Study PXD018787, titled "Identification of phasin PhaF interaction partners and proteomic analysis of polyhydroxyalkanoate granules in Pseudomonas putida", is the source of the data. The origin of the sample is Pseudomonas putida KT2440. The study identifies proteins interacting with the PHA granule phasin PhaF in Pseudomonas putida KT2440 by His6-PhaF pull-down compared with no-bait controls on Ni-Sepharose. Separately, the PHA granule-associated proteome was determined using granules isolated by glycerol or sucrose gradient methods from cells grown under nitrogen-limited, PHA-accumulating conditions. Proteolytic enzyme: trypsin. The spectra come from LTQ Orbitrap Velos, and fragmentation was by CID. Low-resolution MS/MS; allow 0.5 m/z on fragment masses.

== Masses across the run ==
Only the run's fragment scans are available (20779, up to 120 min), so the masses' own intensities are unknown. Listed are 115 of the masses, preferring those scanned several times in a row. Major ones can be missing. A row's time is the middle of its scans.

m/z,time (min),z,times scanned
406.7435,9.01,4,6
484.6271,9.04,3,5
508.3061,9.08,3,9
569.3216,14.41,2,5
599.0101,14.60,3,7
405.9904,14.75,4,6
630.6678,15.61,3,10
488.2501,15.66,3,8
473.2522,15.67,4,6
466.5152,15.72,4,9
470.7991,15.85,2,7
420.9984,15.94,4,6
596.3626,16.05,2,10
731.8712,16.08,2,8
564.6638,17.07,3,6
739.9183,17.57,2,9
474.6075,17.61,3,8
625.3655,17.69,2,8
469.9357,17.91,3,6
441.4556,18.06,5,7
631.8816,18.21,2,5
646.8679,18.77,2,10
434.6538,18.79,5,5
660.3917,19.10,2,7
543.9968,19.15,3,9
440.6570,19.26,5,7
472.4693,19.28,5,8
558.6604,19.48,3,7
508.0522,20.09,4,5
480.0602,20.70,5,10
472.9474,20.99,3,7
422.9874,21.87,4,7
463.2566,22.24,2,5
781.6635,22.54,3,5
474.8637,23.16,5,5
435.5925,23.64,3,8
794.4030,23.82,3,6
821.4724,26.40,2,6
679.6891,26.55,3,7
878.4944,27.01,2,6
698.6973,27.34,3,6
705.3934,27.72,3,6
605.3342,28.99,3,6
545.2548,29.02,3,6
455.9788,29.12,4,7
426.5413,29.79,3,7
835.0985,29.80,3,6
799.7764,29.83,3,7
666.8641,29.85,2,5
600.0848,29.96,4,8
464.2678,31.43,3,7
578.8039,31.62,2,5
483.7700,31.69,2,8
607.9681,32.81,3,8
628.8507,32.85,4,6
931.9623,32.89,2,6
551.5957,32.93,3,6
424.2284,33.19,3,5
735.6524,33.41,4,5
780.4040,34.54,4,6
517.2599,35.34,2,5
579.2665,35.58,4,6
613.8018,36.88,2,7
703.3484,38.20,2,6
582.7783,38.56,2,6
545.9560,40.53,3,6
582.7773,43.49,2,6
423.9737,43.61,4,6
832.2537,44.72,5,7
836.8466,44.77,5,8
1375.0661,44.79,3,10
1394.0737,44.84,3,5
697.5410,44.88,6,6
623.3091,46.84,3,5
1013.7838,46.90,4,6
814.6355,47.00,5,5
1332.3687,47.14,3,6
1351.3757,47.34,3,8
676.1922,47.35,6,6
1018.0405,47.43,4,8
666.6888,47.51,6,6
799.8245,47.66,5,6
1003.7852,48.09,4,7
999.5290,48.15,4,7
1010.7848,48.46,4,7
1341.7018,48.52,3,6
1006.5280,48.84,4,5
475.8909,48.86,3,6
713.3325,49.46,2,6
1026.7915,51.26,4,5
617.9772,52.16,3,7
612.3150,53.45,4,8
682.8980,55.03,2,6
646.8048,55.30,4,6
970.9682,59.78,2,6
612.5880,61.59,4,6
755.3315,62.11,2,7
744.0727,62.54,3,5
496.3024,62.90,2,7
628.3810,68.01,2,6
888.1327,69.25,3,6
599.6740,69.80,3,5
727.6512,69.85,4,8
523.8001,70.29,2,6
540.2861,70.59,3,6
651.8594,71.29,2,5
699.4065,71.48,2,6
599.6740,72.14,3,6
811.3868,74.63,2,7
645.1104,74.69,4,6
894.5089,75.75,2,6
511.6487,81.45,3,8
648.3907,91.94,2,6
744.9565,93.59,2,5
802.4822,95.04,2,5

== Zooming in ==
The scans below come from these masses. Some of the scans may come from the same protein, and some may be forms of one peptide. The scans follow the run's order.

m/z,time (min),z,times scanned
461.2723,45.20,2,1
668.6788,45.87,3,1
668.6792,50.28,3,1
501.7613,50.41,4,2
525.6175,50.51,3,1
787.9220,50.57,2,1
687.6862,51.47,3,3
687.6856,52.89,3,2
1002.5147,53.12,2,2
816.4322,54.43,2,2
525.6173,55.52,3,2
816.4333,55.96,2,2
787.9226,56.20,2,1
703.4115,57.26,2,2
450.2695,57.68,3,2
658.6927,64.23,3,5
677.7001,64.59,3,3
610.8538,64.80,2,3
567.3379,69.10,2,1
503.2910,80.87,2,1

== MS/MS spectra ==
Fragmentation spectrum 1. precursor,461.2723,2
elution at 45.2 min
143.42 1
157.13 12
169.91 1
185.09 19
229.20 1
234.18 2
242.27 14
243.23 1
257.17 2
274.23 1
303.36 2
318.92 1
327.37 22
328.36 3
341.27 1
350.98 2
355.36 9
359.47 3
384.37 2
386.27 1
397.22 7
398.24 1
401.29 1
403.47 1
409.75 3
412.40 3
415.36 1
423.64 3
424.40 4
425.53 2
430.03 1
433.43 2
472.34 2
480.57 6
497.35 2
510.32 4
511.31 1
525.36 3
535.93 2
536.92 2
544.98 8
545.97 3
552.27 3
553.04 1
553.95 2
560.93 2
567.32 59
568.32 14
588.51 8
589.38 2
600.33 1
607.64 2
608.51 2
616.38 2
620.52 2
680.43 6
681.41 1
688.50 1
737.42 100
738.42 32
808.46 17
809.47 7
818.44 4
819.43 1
Putative peptide: LAGLGIYSK
How sure: 99%
Marked peaks:
- y3, 397.22
- y4, 510.32
- y5, 567.32
- y6, 680.43
- y7, 737.42
- y8, 808.46
- b2, 185.09
- b3, 242.27
- b4, 355.36
- b5, 412.40
- b6, 525.36
- a2, 157.13
- y3 isotope, 398.24
- y4 isotope, 511.31
- y5 isotope, 568.32
- y6 isotope, 681.41
- y7 isotope, 738.42
- y8 isotope, 809.47

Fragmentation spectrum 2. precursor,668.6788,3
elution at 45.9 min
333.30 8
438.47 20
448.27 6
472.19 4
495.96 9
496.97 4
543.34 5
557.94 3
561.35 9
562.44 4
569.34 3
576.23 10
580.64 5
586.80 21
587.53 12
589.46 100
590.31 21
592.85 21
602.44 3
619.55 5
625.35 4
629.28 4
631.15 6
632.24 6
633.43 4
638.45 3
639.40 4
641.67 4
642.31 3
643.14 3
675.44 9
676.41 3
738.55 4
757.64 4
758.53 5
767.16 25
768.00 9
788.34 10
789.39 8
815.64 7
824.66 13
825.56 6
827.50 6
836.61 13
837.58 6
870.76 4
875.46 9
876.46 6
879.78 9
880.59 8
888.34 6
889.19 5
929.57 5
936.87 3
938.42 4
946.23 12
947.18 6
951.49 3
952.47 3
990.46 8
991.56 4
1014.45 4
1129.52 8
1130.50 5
Putative peptide: IDQDGPKLFDSLVKDGEK
How sure: 99%
Marked peaks:
- y3, 333.30
- y4, 448.27
- y5, 576.23
- y6, 675.44
- y7, 788.34
- y8, 875.46
- y8^2+, 438.47
- y9, 990.46
- y9^2+, 495.96
- y10^2+, 569.34
- y13^2+, 738.55
- y14^2+, 767.16
- y15^2+, 824.66
- y16^3+, 592.85
- y17^2+, 946.23
- b4, 472.19
- b9, 1014.45
- b10, 1129.52
- b15^2+, 836.61
- b17^2+, 929.57
- y6 isotope, 676.41
- y8 isotope, 876.46
- y9 isotope, 991.56
- b10 isotope, 1130.50

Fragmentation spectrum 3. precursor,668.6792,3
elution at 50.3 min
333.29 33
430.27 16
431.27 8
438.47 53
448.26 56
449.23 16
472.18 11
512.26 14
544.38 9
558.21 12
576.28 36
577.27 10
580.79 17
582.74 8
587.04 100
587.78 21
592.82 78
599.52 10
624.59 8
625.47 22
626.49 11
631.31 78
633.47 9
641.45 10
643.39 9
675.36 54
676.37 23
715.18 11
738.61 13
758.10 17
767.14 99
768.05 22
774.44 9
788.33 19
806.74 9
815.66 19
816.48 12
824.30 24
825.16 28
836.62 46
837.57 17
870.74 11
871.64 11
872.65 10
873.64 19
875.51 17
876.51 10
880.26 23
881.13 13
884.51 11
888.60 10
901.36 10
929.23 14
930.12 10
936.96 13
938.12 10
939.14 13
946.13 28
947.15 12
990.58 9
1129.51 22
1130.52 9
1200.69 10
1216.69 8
The same precursor as scan 2, but 4 min later. Shared peaks include scan 2's y7, y8, y8^2+, y9, y13^2+, y14^2+, y16^3+ and y17^2+.
Putative peptide: IDQDGPKLFDSLVKDGEK
How sure: 99%
Marked peaks:
- y3, 333.29
- y4, 448.26
- y5, 576.28
- y6, 675.36
- y7, 788.33
- y8, 875.51
- y8^2+, 438.47
- y9, 990.58
- y13^2+, 738.61
- y14^2+, 767.14
- y16^2+, 888.60
- y16^3+, 592.82
- y17^2+, 946.13
- y17^3+, 631.31
- b4, 472.18
- b10, 1129.51
- b13^2+, 715.18
- b15^2+, 836.62
- b15^3+ or y5-18, 558.21
- y4 isotope, 449.23
- y5 isotope, 577.27
- y6 isotope, 676.37
- y8 isotope, 876.51
- b10 isotope, 1130.52

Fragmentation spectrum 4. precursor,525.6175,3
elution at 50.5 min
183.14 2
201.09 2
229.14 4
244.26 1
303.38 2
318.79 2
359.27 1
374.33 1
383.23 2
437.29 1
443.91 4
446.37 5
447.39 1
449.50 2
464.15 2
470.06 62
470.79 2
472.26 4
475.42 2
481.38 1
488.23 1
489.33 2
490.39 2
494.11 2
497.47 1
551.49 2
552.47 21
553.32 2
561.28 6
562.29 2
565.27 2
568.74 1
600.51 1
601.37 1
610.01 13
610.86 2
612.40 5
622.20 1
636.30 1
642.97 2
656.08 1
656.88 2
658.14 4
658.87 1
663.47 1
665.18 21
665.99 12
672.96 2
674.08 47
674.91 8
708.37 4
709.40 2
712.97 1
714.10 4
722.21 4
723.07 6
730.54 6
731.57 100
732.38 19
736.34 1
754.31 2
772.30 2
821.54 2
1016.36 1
Against scan 2, this peptide measures about 429.18 Da lighter. Shared peaks include scan 2's b4. Moved by the same mass, divided by the ion's charge: scan 2's y8 to 446.37 (y4 here), y9 to 561.28 (y5 here), y14^2+ to 552.47 (y10^2+ here), y15^2+ to 610.01 (y11^2+ here), y17^2+ to 731.57 (y13^2+ here).
Putative peptide: IDQDGPKLFDSLVK
How sure: 99%
Marked peaks:
- y4, 446.37
- y5, 561.28
- y6, 708.37
- y10^2+, 552.47
- y11^2+, 610.01
- y12^2+, 674.08
- y13^2+, 731.57
- b2, 229.14
- b4, 472.26
- b7, 754.31
- b10^2+, 565.27
- b12^2+ or y12-18^2+, 665.18
- y4 isotope, 447.39
- y5 isotope, 562.29
- y6 isotope, 709.40

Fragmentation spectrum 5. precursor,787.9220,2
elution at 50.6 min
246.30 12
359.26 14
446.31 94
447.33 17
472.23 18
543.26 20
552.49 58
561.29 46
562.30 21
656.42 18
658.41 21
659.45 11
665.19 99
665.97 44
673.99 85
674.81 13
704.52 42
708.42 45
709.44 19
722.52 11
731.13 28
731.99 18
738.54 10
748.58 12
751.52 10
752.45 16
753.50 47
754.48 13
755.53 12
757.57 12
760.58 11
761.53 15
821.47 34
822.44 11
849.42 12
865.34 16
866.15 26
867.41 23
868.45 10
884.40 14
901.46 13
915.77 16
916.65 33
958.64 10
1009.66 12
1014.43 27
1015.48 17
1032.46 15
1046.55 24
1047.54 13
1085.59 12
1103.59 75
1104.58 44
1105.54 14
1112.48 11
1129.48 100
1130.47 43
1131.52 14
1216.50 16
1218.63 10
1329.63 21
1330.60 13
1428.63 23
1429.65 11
Same neutral mass as scan 4, at another charge and at about the same time. Recurring here: scan 4's b4, y4, y5, y6, y10^2+ and y12^2+.
Putative peptide: IDQDGPKLFDSLVK
How sure: 99%
Marked peaks:
- y3, 359.26
- y4, 446.31
- y5, 561.29
- y6, 708.42
- y7, 821.47
- y9, 1046.55
- y10, 1103.59
- y10^2+, 552.49
- y11, 1218.63
- y12^2+, 673.99
- b4, 472.23
- b8, 867.41
- b9, 1014.43
- b10, 1129.48
- b11, 1216.50
- b12, 1329.63
- b13, 1428.63
- y10-18, 1085.59
- b8-18, 849.42
- b10-17, 1112.48
- y5-18 or y10-18^2+, 543.26
- y4 isotope, 447.33
- y5 isotope, 562.30
- y6 isotope, 709.44
- y7 isotope, 822.44
- b8 isotope, 868.45
- b9 isotope, 1015.48
- y9 isotope, 1047.54
- y10 isotope, 1104.58
- b10 isotope, 1130.47
- b12 isotope, 1330.60
- b13 isotope, 1429.65

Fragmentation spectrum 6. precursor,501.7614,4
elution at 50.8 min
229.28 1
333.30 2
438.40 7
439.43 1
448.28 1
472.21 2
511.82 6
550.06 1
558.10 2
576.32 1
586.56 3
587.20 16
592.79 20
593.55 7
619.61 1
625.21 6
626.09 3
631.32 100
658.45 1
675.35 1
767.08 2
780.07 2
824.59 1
Same neutral mass as scan 3, at another charge. Recurring here: scan 3's y8^2+, y16^3+ and y17^3+.
Putative peptide: IDQDGPKLFDSLVKDGEK
How sure: 99%
Marked peaks:
- y8^2+, 438.40
- y14^3+, 511.82
- y16^3+, 592.79
- y17^3+, 631.32

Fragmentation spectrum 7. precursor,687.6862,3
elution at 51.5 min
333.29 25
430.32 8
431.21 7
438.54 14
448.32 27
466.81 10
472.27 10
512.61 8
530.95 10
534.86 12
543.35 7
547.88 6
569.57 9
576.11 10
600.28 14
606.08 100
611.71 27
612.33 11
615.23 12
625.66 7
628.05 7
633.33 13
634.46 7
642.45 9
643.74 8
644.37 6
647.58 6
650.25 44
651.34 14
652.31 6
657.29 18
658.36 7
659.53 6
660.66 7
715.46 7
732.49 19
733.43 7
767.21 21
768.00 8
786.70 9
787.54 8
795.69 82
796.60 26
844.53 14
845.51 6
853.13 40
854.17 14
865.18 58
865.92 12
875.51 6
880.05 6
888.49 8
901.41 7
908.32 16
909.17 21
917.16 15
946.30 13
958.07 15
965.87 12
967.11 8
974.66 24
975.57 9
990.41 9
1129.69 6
Putative peptide: IDQDGPKLFDSLVK[Carbamidomethyl]DGEK
How sure: 45%
Other candidates: IDQDGPK[Carbamidomethyl]LFDSLVKDGEK, probability 25%
Marked peaks, taking the likeliest candidate:
- y3, 333.29
- y4, 448.32
- y5, 633.33
- y6, 732.49
- y8^2+, 466.81
- y13^2+, 767.21
- y14^2+, 795.69
- y14^3+, 530.95
- y15^2+, 853.13
- y16^2+, 917.16
- y17^2+, 974.66
- y17^3+, 650.25
- b4, 472.27
- b10, 1129.69
- b15^2+, 865.18
- b17^2+, 958.07
- y4-18, 430.32
- y14-18^2+, 786.70
- y5 isotope, 634.46
- y6 isotope, 733.43

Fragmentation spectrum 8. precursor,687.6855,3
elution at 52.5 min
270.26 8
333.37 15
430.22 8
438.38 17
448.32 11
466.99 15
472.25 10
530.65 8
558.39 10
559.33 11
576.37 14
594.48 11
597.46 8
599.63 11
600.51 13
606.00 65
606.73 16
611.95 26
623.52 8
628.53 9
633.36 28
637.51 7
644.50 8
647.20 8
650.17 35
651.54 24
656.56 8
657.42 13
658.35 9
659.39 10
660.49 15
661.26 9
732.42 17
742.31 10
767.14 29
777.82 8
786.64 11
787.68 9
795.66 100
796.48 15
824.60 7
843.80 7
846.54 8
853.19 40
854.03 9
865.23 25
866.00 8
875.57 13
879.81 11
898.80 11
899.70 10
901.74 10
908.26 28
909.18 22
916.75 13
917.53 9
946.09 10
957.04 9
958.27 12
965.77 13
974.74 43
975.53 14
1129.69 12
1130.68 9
Putative peptide: IDQDGPKLFD[Carbamidomethyl]SLVKDGEK
How sure: 40%
Other candidates: IDQDGPK[Carbamidomethyl]LFDSLVKDGEK, probability 30%
Marked peaks, taking the likeliest candidate:
- y3, 333.37
- y4, 448.32
- y5, 576.37
- y8, 875.57
- y8^2+, 438.38
- y13^2+, 767.14
- y14^2+, 795.66
- y14^3+, 530.65
- y15^2+, 853.19
- y16^3+, 611.95
- y17^2+, 974.74
- y17^3+, 650.17
- b4, 472.25
- b11^2+, 637.51
- b15^2+, 865.23
- b17^2+, 958.27
- y4-18, 430.22
- y5-18, 558.39
- y5-17, 559.33
- y6-18, 657.42
- b11-18^2+, 628.53

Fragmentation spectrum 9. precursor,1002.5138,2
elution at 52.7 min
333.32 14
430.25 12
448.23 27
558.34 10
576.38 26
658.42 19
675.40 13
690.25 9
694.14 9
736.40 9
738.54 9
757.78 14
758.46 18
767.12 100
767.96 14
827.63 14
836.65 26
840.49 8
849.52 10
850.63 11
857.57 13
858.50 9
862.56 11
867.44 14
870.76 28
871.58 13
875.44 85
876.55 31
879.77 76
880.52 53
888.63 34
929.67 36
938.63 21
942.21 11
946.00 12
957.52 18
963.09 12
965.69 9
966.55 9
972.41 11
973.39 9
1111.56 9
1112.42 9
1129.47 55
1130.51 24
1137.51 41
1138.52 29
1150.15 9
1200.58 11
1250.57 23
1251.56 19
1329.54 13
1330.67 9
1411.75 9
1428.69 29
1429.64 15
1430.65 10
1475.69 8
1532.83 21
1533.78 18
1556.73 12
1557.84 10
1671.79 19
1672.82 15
Same neutral mass as scan 2, in a different charge state, but 7 min later. Recurring here: that scan's b17^2+, y4, y5, y6, y8, y13^2+, y14^2+ and y17^2+.
Putative peptide: IDQDGPKLFDSLVKDGEK
How sure: 99%
Marked peaks:
- y4, 448.23
- y5, 576.38
- y6, 675.40
- y8, 875.44
- y10, 1137.51
- y11, 1250.57
- y13, 1475.69
- y13^2+, 738.54
- y14, 1532.83
- y14^2+, 767.12
- y16^2+, 888.63
- y17^2+, 946.00
- b8, 867.44
- b10, 1129.47
- b12, 1329.54
- b13, 1428.69
- b14, 1556.73
- b15, 1671.79
- b17^2+, 929.67
- y5-18, 558.34
- b7-18, 736.40
- b10-18, 1111.56
- b13-17, 1411.75
- y8 isotope, 876.55
- b10 isotope, 1130.51
- y10 isotope, 1138.52
- y11 isotope, 1251.56
- b12 isotope, 1330.67
- b13 isotope, 1429.64
- y14 isotope, 1533.78
- b14 isotope, 1557.84
- b15 isotope, 1672.82

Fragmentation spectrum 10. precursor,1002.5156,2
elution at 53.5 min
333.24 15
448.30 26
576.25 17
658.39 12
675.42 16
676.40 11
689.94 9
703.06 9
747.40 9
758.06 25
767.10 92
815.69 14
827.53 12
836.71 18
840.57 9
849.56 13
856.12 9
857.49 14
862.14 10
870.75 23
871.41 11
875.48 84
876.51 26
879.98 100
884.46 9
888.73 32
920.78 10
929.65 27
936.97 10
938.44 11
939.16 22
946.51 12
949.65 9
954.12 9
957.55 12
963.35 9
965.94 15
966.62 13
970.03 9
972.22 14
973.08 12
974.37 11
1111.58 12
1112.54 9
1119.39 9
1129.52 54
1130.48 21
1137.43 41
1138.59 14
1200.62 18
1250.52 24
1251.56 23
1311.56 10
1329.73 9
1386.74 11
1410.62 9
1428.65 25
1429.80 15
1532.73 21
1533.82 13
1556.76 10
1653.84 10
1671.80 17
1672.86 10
The same neutral mass as scan 3, in a different charge state, but 3 min later. Shared peaks include that scan's b10, y3, y4, y5, y6, y8, y14^2+ and y16^2+.
Putative peptide: IDQDGPKLFDSLVKDGEK
How sure: 99%
Marked peaks:
- y3, 333.24
- y4, 448.30
- y5, 576.25
- y6, 675.42
- y8, 875.48
- y10, 1137.43
- y11, 1250.52
- y12^2+, 689.94
- y14, 1532.73
- y14^2+, 767.10
- y16^2+, 888.73
- b10, 1129.52
- b12, 1329.73
- b13, 1428.65
- b14, 1556.76
- b15, 1671.80
- b17^2+, 929.65
- y6-17, 658.39
- y8-18, 857.49
- b8-18, 849.56
- b10-18, 1111.58
- b12-18, 1311.56
- b13-18, 1410.62
- b15-18, 1653.84
- y8 isotope, 876.51
- b10-18 isotope, 1112.54
- b10 isotope, 1130.48
- y10 isotope, 1138.59
- y11 isotope, 1251.56
- b13 isotope, 1429.80
- y14 isotope, 1533.82
- b15 isotope, 1672.86

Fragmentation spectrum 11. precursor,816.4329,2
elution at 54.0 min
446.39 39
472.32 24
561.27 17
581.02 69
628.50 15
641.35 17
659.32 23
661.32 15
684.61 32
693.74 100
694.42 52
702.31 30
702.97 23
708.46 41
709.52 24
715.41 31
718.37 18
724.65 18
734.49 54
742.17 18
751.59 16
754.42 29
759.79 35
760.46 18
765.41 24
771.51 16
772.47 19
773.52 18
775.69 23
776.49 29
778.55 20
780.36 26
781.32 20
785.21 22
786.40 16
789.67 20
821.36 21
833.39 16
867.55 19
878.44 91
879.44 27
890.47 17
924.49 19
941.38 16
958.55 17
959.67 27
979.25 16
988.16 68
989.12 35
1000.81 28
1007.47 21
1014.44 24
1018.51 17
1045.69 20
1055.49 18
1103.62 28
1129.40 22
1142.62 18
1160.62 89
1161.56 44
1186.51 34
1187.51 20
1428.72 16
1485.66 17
Putative peptide: IDQDGPKLFD[Carbamidomethyl]SLVK
How sure: 40%
Other candidates: IDQDGPK[Carbamidomethyl]LFDSLVK, probability 30%
Marked peaks, taking the likeliest candidate:
- y4, 446.39
- y6, 765.41
- y7, 878.44
- y9, 1103.62
- y10, 1160.62
- y10^2+, 581.02
- y13^2+, 759.79
- b4, 472.32
- b7, 754.42
- b8, 867.55
- b9, 1014.44
- b10, 1186.51
- b13, 1485.66
- y10-18, 1142.62
- y7 isotope, 879.44
- y10 isotope, 1161.56
- b10 isotope, 1187.51

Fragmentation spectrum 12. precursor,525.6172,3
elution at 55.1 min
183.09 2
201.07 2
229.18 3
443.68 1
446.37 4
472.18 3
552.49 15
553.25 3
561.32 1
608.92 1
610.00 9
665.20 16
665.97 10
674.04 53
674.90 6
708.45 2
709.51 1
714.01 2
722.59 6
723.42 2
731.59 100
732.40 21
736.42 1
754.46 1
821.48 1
Same neutral mass as scan 5, in a different charge state, but 5 min later. Recurring here: that scan's b4, y4, y6, y7, y10^2+ and y12^2+.
Putative peptide: IDQDGPKLFDSLVK
How sure: 99%
Marked peaks:
- y4, 446.37
- y6, 708.45
- y7, 821.48
- y10^2+, 552.49
- y11^2+, 610.00
- y12^2+, 674.04
- y13^2+, 731.59
- b2, 229.18
- b4, 472.18
- b7, 754.46
- y13-18^2+, 722.59
- a2, 201.07
- b12^2+ or y12-18^2+, 665.20
- y6 isotope, 709.51

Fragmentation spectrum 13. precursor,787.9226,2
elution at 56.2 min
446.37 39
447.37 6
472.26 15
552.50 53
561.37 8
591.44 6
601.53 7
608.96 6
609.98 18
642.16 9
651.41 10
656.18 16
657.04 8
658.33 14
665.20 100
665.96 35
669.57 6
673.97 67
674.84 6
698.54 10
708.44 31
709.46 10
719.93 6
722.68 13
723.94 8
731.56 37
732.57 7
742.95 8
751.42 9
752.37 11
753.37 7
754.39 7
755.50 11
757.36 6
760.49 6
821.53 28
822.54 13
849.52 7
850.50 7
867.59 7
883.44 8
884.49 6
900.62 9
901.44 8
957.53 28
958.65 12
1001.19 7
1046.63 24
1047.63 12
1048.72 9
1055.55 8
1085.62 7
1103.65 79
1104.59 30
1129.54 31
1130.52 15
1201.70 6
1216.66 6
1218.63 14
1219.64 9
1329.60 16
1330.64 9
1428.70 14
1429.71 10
The same neutral mass as scan 4, at another charge, but 6 min later. Recurring here: scan 4's b7, y4, y5, y6, y10^2+, y11^2+, y12^2+ and y13^2+.
Putative peptide: IDQDGPKLFDSLVK
How sure: 99%
Marked peaks:
- y4, 446.37
- y5, 561.37
- y6, 708.44
- y7, 821.53
- y9, 1046.63
- y10, 1103.65
- y10^2+, 552.50
- y11, 1218.63
- y11^2+, 609.98
- y12^2+, 673.97
- y13^2+, 731.56
- b4, 472.26
- b7, 754.39
- b8, 867.59
- b10, 1129.54
- b11, 1216.66
- b11^2+, 608.96
- b12, 1329.60
- b13, 1428.70
- y10-18, 1085.62
- y11-17, 1201.70
- b8-18, 849.52
- b8-17, 850.50
- b12^2+ or y12-18^2+, 665.20
- y4 isotope, 447.37
- y6 isotope, 709.46
- y7 isotope, 822.54
- y9 isotope, 1047.63
- y10 isotope, 1104.59
- b10 isotope, 1130.52
- y11 isotope, 1219.64
- b12 isotope, 1330.64
- b13 isotope, 1429.71

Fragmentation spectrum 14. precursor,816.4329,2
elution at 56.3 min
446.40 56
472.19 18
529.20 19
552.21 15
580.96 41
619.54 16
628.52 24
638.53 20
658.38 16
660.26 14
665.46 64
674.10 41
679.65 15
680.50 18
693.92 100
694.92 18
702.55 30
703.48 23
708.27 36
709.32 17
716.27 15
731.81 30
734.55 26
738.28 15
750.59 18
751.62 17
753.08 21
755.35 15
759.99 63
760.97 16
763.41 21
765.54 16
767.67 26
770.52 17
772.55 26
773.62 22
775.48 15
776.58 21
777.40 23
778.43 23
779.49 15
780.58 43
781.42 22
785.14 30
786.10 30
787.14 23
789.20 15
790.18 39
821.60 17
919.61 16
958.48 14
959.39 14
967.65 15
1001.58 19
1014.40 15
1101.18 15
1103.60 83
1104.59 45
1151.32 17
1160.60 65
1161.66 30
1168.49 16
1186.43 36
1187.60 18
Relative to scan 4, this peptide measures about 57.02 Da heavier. The peaks in common include scan 4's b4, y4 and y6. Moved by the same mass, divided by the ion's charge: that scan's y10^2+ to 580.96, y11^2+ to 638.53, y12^2+ to 702.55, y13^2+ to 759.99.
Putative peptide: IDQDGPK[Carbamidomethyl]LFDSLVK
How sure: 65%
Other candidates: IDQDGPKLFD[Carbamidomethyl]SLVK, probability 10%
Marked peaks, taking the likeliest candidate:
- y4, 446.40
- y6, 708.27
- y7, 821.60
- y9, 1103.60
- y10, 1160.60
- y10^2+, 580.96
- y11^2+, 638.53
- y12^2+, 702.55
- y13^2+, 759.99
- b4, 472.19
- b5, 529.20
- b10, 1186.43
- b12^2+, 693.92
- b10-18, 1168.49
- y6 isotope, 709.32
- y9 isotope, 1104.59
- y10 isotope, 1161.66
- b10 isotope, 1187.60

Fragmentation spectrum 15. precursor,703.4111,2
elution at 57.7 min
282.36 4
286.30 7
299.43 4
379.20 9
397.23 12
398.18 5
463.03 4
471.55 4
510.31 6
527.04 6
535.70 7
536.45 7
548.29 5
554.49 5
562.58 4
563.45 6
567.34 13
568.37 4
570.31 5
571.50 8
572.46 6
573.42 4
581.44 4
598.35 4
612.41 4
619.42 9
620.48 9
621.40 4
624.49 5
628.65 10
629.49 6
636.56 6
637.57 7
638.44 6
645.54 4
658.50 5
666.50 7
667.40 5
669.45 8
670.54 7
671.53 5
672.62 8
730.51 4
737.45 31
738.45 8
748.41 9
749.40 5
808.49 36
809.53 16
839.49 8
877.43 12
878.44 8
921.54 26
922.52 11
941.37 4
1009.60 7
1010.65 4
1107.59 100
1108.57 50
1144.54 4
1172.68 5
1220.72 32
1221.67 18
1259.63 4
Putative peptide: K[Carbamidomethyl]IWLAGLGIYSK
How sure: 50%
Other candidates: [Carbamidomethyl]-KIWLAGLGIYSK, probability 40%
Marked peaks, taking the likeliest candidate:
- y3, 397.23
- y4, 510.31
- y5, 567.34
- y7, 737.45
- y8, 808.49
- y9, 921.54
- y10, 1107.59
- y10^2+, 554.49
- y11, 1220.72
- b4, 598.35
- b5, 669.45
- b7, 839.49
- b9, 1009.60
- b10, 1172.68
- b11, 1259.63
- y3-18, 379.20
- b4-17, 581.44
- a4, 570.31
- y5 isotope, 568.37
- y7 isotope, 738.45
- y8 isotope, 809.53
- y9 isotope, 922.52
- b9 isotope, 1010.65
- y10 isotope, 1108.57
- y11 isotope, 1221.67

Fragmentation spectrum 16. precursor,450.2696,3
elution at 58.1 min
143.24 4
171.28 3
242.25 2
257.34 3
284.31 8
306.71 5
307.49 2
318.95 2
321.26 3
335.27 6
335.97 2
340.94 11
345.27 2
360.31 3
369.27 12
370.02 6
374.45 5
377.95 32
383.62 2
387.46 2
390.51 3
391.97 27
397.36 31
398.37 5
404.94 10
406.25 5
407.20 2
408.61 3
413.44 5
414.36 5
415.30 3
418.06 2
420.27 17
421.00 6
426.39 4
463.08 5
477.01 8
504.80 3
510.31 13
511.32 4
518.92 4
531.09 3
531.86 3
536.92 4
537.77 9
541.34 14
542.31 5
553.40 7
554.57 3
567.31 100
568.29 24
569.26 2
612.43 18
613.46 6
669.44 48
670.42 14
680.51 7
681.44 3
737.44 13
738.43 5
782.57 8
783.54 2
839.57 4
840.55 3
Relative to scan 1, this peptide measures about 427.26 Da heavier. Recurring here: scan 1's y3, y4, y5, y6 and y7. Shifted by that mass: scan 1's b2 to 612.43 (b5 here), b3 to 669.44 (b6 here), b4 to 782.57 (b7 here), b5 to 839.57 (b8 here).
Putative peptide: KIWLAGLGIYSK
How sure: 99%
Marked peaks:
- y3, 397.36
- y4, 510.31
- y5, 567.31
- y5^2+, 284.31
- y6, 680.51
- y6^2+, 340.94
- y7, 737.44
- y7^2+, 369.27
- y8^2+, 404.94
- b2, 242.25
- b4, 541.34
- b5, 612.43
- b6, 669.44
- b6^2+, 335.27
- b7, 782.57
- b7^2+, 391.97
- b8, 839.57
- b8^2+, 420.27
- b9^2+, 477.01
- y3 isotope, 398.37
- y4 isotope, 511.32
- b4 isotope, 542.31
- y5 isotope, 568.29
- b5 isotope, 613.46
- b6 isotope, 670.42
- y6 isotope, 681.44
- y7 isotope, 738.43
- b7 isotope, 783.54
- b8 isotope, 840.55

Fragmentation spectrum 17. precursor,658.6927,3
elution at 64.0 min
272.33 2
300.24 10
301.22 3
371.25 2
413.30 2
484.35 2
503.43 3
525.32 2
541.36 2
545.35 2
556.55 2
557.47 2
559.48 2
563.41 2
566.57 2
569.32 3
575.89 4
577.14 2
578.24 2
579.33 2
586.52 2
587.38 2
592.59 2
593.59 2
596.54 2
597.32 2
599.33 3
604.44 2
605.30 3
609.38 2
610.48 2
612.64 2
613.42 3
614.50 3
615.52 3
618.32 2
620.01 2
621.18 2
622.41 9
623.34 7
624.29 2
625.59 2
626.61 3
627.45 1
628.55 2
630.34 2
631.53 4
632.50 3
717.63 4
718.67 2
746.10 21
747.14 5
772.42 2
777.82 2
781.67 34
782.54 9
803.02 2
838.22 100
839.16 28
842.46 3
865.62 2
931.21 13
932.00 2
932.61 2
Putative peptide: IWLAGLGIYSKIDQDGPK
How sure: 99%
Marked peaks:
- y10^2+, 575.89
- y13^2+, 717.63
- y14^2+, 746.10
- y15^2+, 781.67
- y16^2+, 838.22
- y17^2+, 931.21
- b2, 300.24
- b3, 413.30

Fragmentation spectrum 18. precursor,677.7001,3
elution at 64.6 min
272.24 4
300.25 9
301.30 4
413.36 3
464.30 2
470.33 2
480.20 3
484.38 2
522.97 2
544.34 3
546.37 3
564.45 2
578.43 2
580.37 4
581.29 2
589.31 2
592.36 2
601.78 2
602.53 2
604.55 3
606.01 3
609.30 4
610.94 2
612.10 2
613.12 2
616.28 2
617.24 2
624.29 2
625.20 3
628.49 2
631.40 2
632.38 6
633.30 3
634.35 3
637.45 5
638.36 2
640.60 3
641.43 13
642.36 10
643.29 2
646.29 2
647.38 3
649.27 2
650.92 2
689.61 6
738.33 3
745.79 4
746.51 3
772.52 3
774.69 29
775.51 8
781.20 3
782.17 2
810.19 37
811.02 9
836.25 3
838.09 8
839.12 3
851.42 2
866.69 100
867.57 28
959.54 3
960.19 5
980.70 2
Compared with scan 17, this peptide measures about 57.02 Da heavier. Shared peaks include scan 17's b2 and b3. Moved by the same mass, divided by the ion's charge: scan 17's y10^2+ to 604.55, y14^2+ to 774.69, y15^2+ to 810.19, y16^2+ to 866.69.
Putative peptide: IWLAGLGIYSK[Carbamidomethyl]IDQDGPK
How sure: 55%
Other candidates: IWLAGLGIYSKID[Carbamidomethyl]QDGPK, probability 15%
Marked peaks, taking the likeliest candidate:
- y5, 544.34
- y7, 772.52
- y9^2+, 522.97
- y10^2+, 604.55
- y12^2+, 689.61
- y14^2+, 774.69
- y15^2+, 810.19
- y16^2+, 866.69
- b2, 300.25
- b3, 413.36
- b4, 484.38
- y6-18, 641.43
- a2, 272.24

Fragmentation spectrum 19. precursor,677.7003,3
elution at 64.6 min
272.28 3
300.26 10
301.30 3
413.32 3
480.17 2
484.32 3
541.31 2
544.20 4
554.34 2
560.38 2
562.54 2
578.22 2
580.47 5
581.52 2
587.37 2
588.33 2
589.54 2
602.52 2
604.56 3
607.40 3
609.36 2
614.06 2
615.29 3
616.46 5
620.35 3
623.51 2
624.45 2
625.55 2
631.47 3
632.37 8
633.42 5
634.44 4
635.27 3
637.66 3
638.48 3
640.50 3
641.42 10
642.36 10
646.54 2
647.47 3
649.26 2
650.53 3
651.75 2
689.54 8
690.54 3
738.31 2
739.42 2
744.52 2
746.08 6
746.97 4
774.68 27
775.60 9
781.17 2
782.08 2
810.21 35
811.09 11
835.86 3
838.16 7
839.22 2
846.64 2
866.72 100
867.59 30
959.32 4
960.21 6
Relative to scan 17, this peptide measures about 57.02 Da heavier. Shared peaks include scan 17's b2 and b3. Moved by the same mass, divided by the ion's charge: scan 17's y10^2+ to 604.56, y13^2+ to 746.08, y14^2+ to 774.68, y15^2+ to 810.21, y16^2+ to 866.72.
Putative peptide: IWLAGLGIYSK[Carbamidomethyl]IDQDGPK
How sure: 50%
Other candidates: IWLAGLGIYSKID[Carbamidomethyl]QDGPK, probability 15%
Marked peaks, taking the likeliest candidate:
- y5, 544.20
- y10^2+, 604.56
- y12^2+, 689.54
- y13^2+, 746.08
- y14^2+, 774.68
- y15^2+, 810.21
- y16^2+, 866.72
- b2, 300.26
- b3, 413.32
- b4, 484.32
- b13^2+, 744.52
- y6-18, 641.42
- y6-17, 642.36
- a2, 272.28

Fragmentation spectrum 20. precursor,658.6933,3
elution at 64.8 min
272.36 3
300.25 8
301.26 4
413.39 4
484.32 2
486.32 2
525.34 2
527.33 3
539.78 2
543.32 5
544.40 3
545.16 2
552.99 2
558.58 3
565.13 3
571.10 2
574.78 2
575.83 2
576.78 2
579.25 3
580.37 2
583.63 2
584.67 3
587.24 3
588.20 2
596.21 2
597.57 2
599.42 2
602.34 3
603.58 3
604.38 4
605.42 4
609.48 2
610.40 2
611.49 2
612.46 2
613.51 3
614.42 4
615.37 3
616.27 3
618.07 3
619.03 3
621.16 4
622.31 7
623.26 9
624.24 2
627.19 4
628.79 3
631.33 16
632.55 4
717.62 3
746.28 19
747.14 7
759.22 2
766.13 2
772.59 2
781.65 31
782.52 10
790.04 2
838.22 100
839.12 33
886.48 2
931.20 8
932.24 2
Same precursor as scan 17. Shared peaks include scan 17's b2, b3, y14^2+, y15^2+ and y16^2+.
Putative peptide: IWLAGLGIYSKIDQDGPK
How sure: 99%
Marked peaks:
- y14^2+, 746.28
- y15^2+, 781.65
- y16^2+, 838.22
- b2, 300.25
- b3, 413.39
- b4, 484.32
- y11-18^2+, 623.26

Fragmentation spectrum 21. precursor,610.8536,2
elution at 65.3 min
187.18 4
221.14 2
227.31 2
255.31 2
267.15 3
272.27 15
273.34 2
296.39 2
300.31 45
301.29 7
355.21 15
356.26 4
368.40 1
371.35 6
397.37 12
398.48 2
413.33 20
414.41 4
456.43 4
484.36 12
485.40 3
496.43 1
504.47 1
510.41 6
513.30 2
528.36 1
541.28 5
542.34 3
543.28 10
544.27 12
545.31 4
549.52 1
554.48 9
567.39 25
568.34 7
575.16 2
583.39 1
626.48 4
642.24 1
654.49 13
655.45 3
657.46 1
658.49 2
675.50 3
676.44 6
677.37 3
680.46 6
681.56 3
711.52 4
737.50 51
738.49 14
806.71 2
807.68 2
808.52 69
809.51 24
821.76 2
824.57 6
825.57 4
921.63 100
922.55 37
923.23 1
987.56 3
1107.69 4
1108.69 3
Compared with scan 16, the neutral mass is about 128.09 Da lighter. Recurring here: that scan's y3, y4, y5, y6 and y7. Shifted by that mass: that scan's b4 to 413.33 (b3 here), b5 to 484.36 (b4 here), b6 to 541.28 (b5 here), b7 to 654.49 (b6 here), b8 to 711.52 (b7 here).
Putative peptide: IWLAGLGIYSK
How sure: 99%
Marked peaks:
- y3, 397.37
- y4, 510.41
- y5, 567.39
- y6, 680.46
- y7, 737.50
- y8, 808.52
- y9, 921.63
- y10, 1107.69
- y10^2+, 554.48
- b2, 300.31
- b3, 413.33
- b4, 484.36
- b5, 541.28
- b6, 654.49
- b7, 711.52
- b8, 824.57
- b9, 987.56
- a2, 272.27
- a4, 456.43
- a5, 513.30
- a6, 626.48
- y3 isotope, 398.48
- b3 isotope, 414.41
- b4 isotope, 485.40
- y5 isotope, 568.34
- b6 isotope, 655.45
- y6 isotope, 681.56
- y7 isotope, 738.49
- y8 isotope, 809.51
- b8 isotope, 825.57
- y9 isotope, 922.55
- y10 isotope, 1108.69

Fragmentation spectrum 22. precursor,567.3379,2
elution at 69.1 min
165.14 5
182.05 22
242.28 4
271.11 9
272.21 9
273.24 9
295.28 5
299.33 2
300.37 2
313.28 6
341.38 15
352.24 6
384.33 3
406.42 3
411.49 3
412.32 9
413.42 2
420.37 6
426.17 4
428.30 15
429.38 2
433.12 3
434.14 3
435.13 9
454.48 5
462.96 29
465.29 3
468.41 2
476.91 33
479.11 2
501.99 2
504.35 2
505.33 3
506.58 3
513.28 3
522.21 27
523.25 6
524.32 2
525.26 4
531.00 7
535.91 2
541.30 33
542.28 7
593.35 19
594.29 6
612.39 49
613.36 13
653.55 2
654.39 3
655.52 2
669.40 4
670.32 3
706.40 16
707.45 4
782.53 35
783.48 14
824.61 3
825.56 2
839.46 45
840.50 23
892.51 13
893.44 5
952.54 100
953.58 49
Against scan 16, this peptide measures about 215.13 Da lighter. The peaks in common include scan 16's b2, b4, b5, b6, b7, b8 and b9^2+. Moved by the same mass: that scan's y3 to 182.05 (y1 here), y4 to 295.28 (y2 here), y5 to 352.24 (y3 here), y6 to 465.29 (y4 here), y7 to 522.21 (y5 here).
Putative peptide: KIWLAGLGIY
How sure: 99%
Marked peaks:
- y1, 182.05
- y2, 295.28
- y3, 352.24
- y4, 465.29
- y5, 522.21
- y6, 593.35
- y7, 706.40
- y8, 892.51
- b2, 242.28
- b3, 428.30
- b4, 541.30
- b5, 612.39
- b6, 669.40
- b7, 782.53
- b8, 839.46
- b9, 952.54
- b9^2+, 476.91
- a4, 513.28
- b3 isotope, 429.38
- b4 isotope, 542.28
- b5 isotope, 613.36
- y7 isotope, 707.45
- b7 isotope, 783.48
- b8 isotope, 840.50
- y8 isotope, 893.44
- b9 isotope, 953.58

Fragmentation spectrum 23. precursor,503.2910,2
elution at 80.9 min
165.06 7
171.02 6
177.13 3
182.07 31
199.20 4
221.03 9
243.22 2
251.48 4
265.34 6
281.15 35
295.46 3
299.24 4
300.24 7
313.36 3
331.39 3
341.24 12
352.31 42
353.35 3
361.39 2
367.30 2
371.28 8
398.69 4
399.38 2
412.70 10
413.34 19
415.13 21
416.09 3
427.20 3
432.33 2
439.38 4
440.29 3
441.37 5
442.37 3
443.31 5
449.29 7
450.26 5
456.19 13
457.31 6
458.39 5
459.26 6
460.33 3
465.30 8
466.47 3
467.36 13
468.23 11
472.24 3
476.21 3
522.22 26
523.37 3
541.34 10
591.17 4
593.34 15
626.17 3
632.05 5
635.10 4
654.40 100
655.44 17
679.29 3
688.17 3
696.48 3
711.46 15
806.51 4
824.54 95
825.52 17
Against scan 22, this peptide measures about 128.09 Da lighter. The peaks in common include that scan's y1, y3, y4, y5 and y6. Moved by the same mass: that scan's b3 to 300.24 (b2 here), b4 to 413.34 (b3 here), b6 to 541.34 (b5 here), b7 to 654.40 (b6 here), b8 to 711.46 (b7 here).
Putative peptide: IWLAGLGIY
How sure: 99%
Marked peaks:
- y1, 182.07
- y3, 352.31
- y4, 465.30
- y5, 522.22
- y6, 593.34
- b2, 300.24
- b3, 413.34
- b5, 541.34
- b6, 654.40
- b7, 711.46
- b8, 824.54
- b8-18, 806.51
- y3 isotope, 353.35
- b6 isotope, 655.44
- b8 isotope, 825.52

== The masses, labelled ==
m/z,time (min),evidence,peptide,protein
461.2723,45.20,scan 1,LAGLGIYSK,Polyhydroxyalkanoate granule-associated protein GA2 (Q88D21)
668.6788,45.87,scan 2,IDQDGPKLFDSLVKDGEK,Polyhydroxyalkanoate granule-associated protein GA2 (Q88D21)
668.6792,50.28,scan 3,IDQDGPKLFDSLVKDGEK,Polyhydroxyalkanoate granule-associated protein GA2 (Q88D21)
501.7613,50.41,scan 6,IDQDGPKLFDSLVKDGEK,Polyhydroxyalkanoate granule-associated protein GA2 (Q88D21)
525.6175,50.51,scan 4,IDQDGPKLFDSLVK,Polyhydroxyalkanoate granule-associated protein GA2 (Q88D21)
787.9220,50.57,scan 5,IDQDGPKLFDSLVK,Polyhydroxyalkanoate granule-associated protein GA2 (Q88D21)
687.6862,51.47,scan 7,IDQDGPKLFDSLVK[Carbamidomethyl]DGEK (only a guess),"Polyhydroxyalkanoate granule-associated protein GA2 (Q88D21), if the peptide is right"
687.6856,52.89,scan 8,IDQDGPKLFD[Carbamidomethyl]SLVKDGEK (only a guess),"Polyhydroxyalkanoate granule-associated protein GA2 (Q88D21), if the peptide is right"
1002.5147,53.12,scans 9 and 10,IDQDGPKLFDSLVKDGEK,Polyhydroxyalkanoate granule-associated protein GA2 (Q88D21)
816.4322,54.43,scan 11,IDQDGPKLFD[Carbamidomethyl]SLVK (only a guess),"Polyhydroxyalkanoate granule-associated protein GA2 (Q88D21), if the peptide is right"
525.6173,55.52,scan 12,IDQDGPKLFDSLVK,Polyhydroxyalkanoate granule-associated protein GA2 (Q88D21)
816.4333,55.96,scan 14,IDQDGPK[Carbamidomethyl]LFDSLVK (uncertain),"Polyhydroxyalkanoate granule-associated protein GA2 (Q88D21), if the peptide is right"
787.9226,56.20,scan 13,IDQDGPKLFDSLVK,Polyhydroxyalkanoate granule-associated protein GA2 (Q88D21)
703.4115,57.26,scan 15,K[Carbamidomethyl]IWLAGLGIYSK (site uncertain),Polyhydroxyalkanoate granule-associated protein GA2 (Q88D21)
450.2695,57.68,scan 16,KIWLAGLGIYSK,Polyhydroxyalkanoate granule-associated protein GA2 (Q88D21)
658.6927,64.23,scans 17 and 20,IWLAGLGIYSKIDQDGPK,Polyhydroxyalkanoate granule-associated protein GA2 (Q88D21)
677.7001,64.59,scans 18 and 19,IWLAGLGIYSK[Carbamidomethyl]IDQDGPK (uncertain),"Polyhydroxyalkanoate granule-associated protein GA2 (Q88D21), if the peptide is right"
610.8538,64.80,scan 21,IWLAGLGIYSK,Polyhydroxyalkanoate granule-associated protein GA2 (Q88D21)
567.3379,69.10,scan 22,KIWLAGLGIY,Polyhydroxyalkanoate granule-associated protein GA2 (Q88D21)
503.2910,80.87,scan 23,IWLAGLGIY,Polyhydroxyalkanoate granule-associated protein GA2 (Q88D21)

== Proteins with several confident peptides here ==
- Scans 1, 2, 3, 4, 5, 6, 9, 10, 12, 13, 15, 16, 17, 20, 21, 22 and 23: 8 peptides of Polyhydroxyalkanoate granule-associated protein GA2 (PP_5007, Q88D21). These scans cover residues 24-53 of its 261 residues. Scans 7, 8, 11, 14, 18 and 19 may belong here too.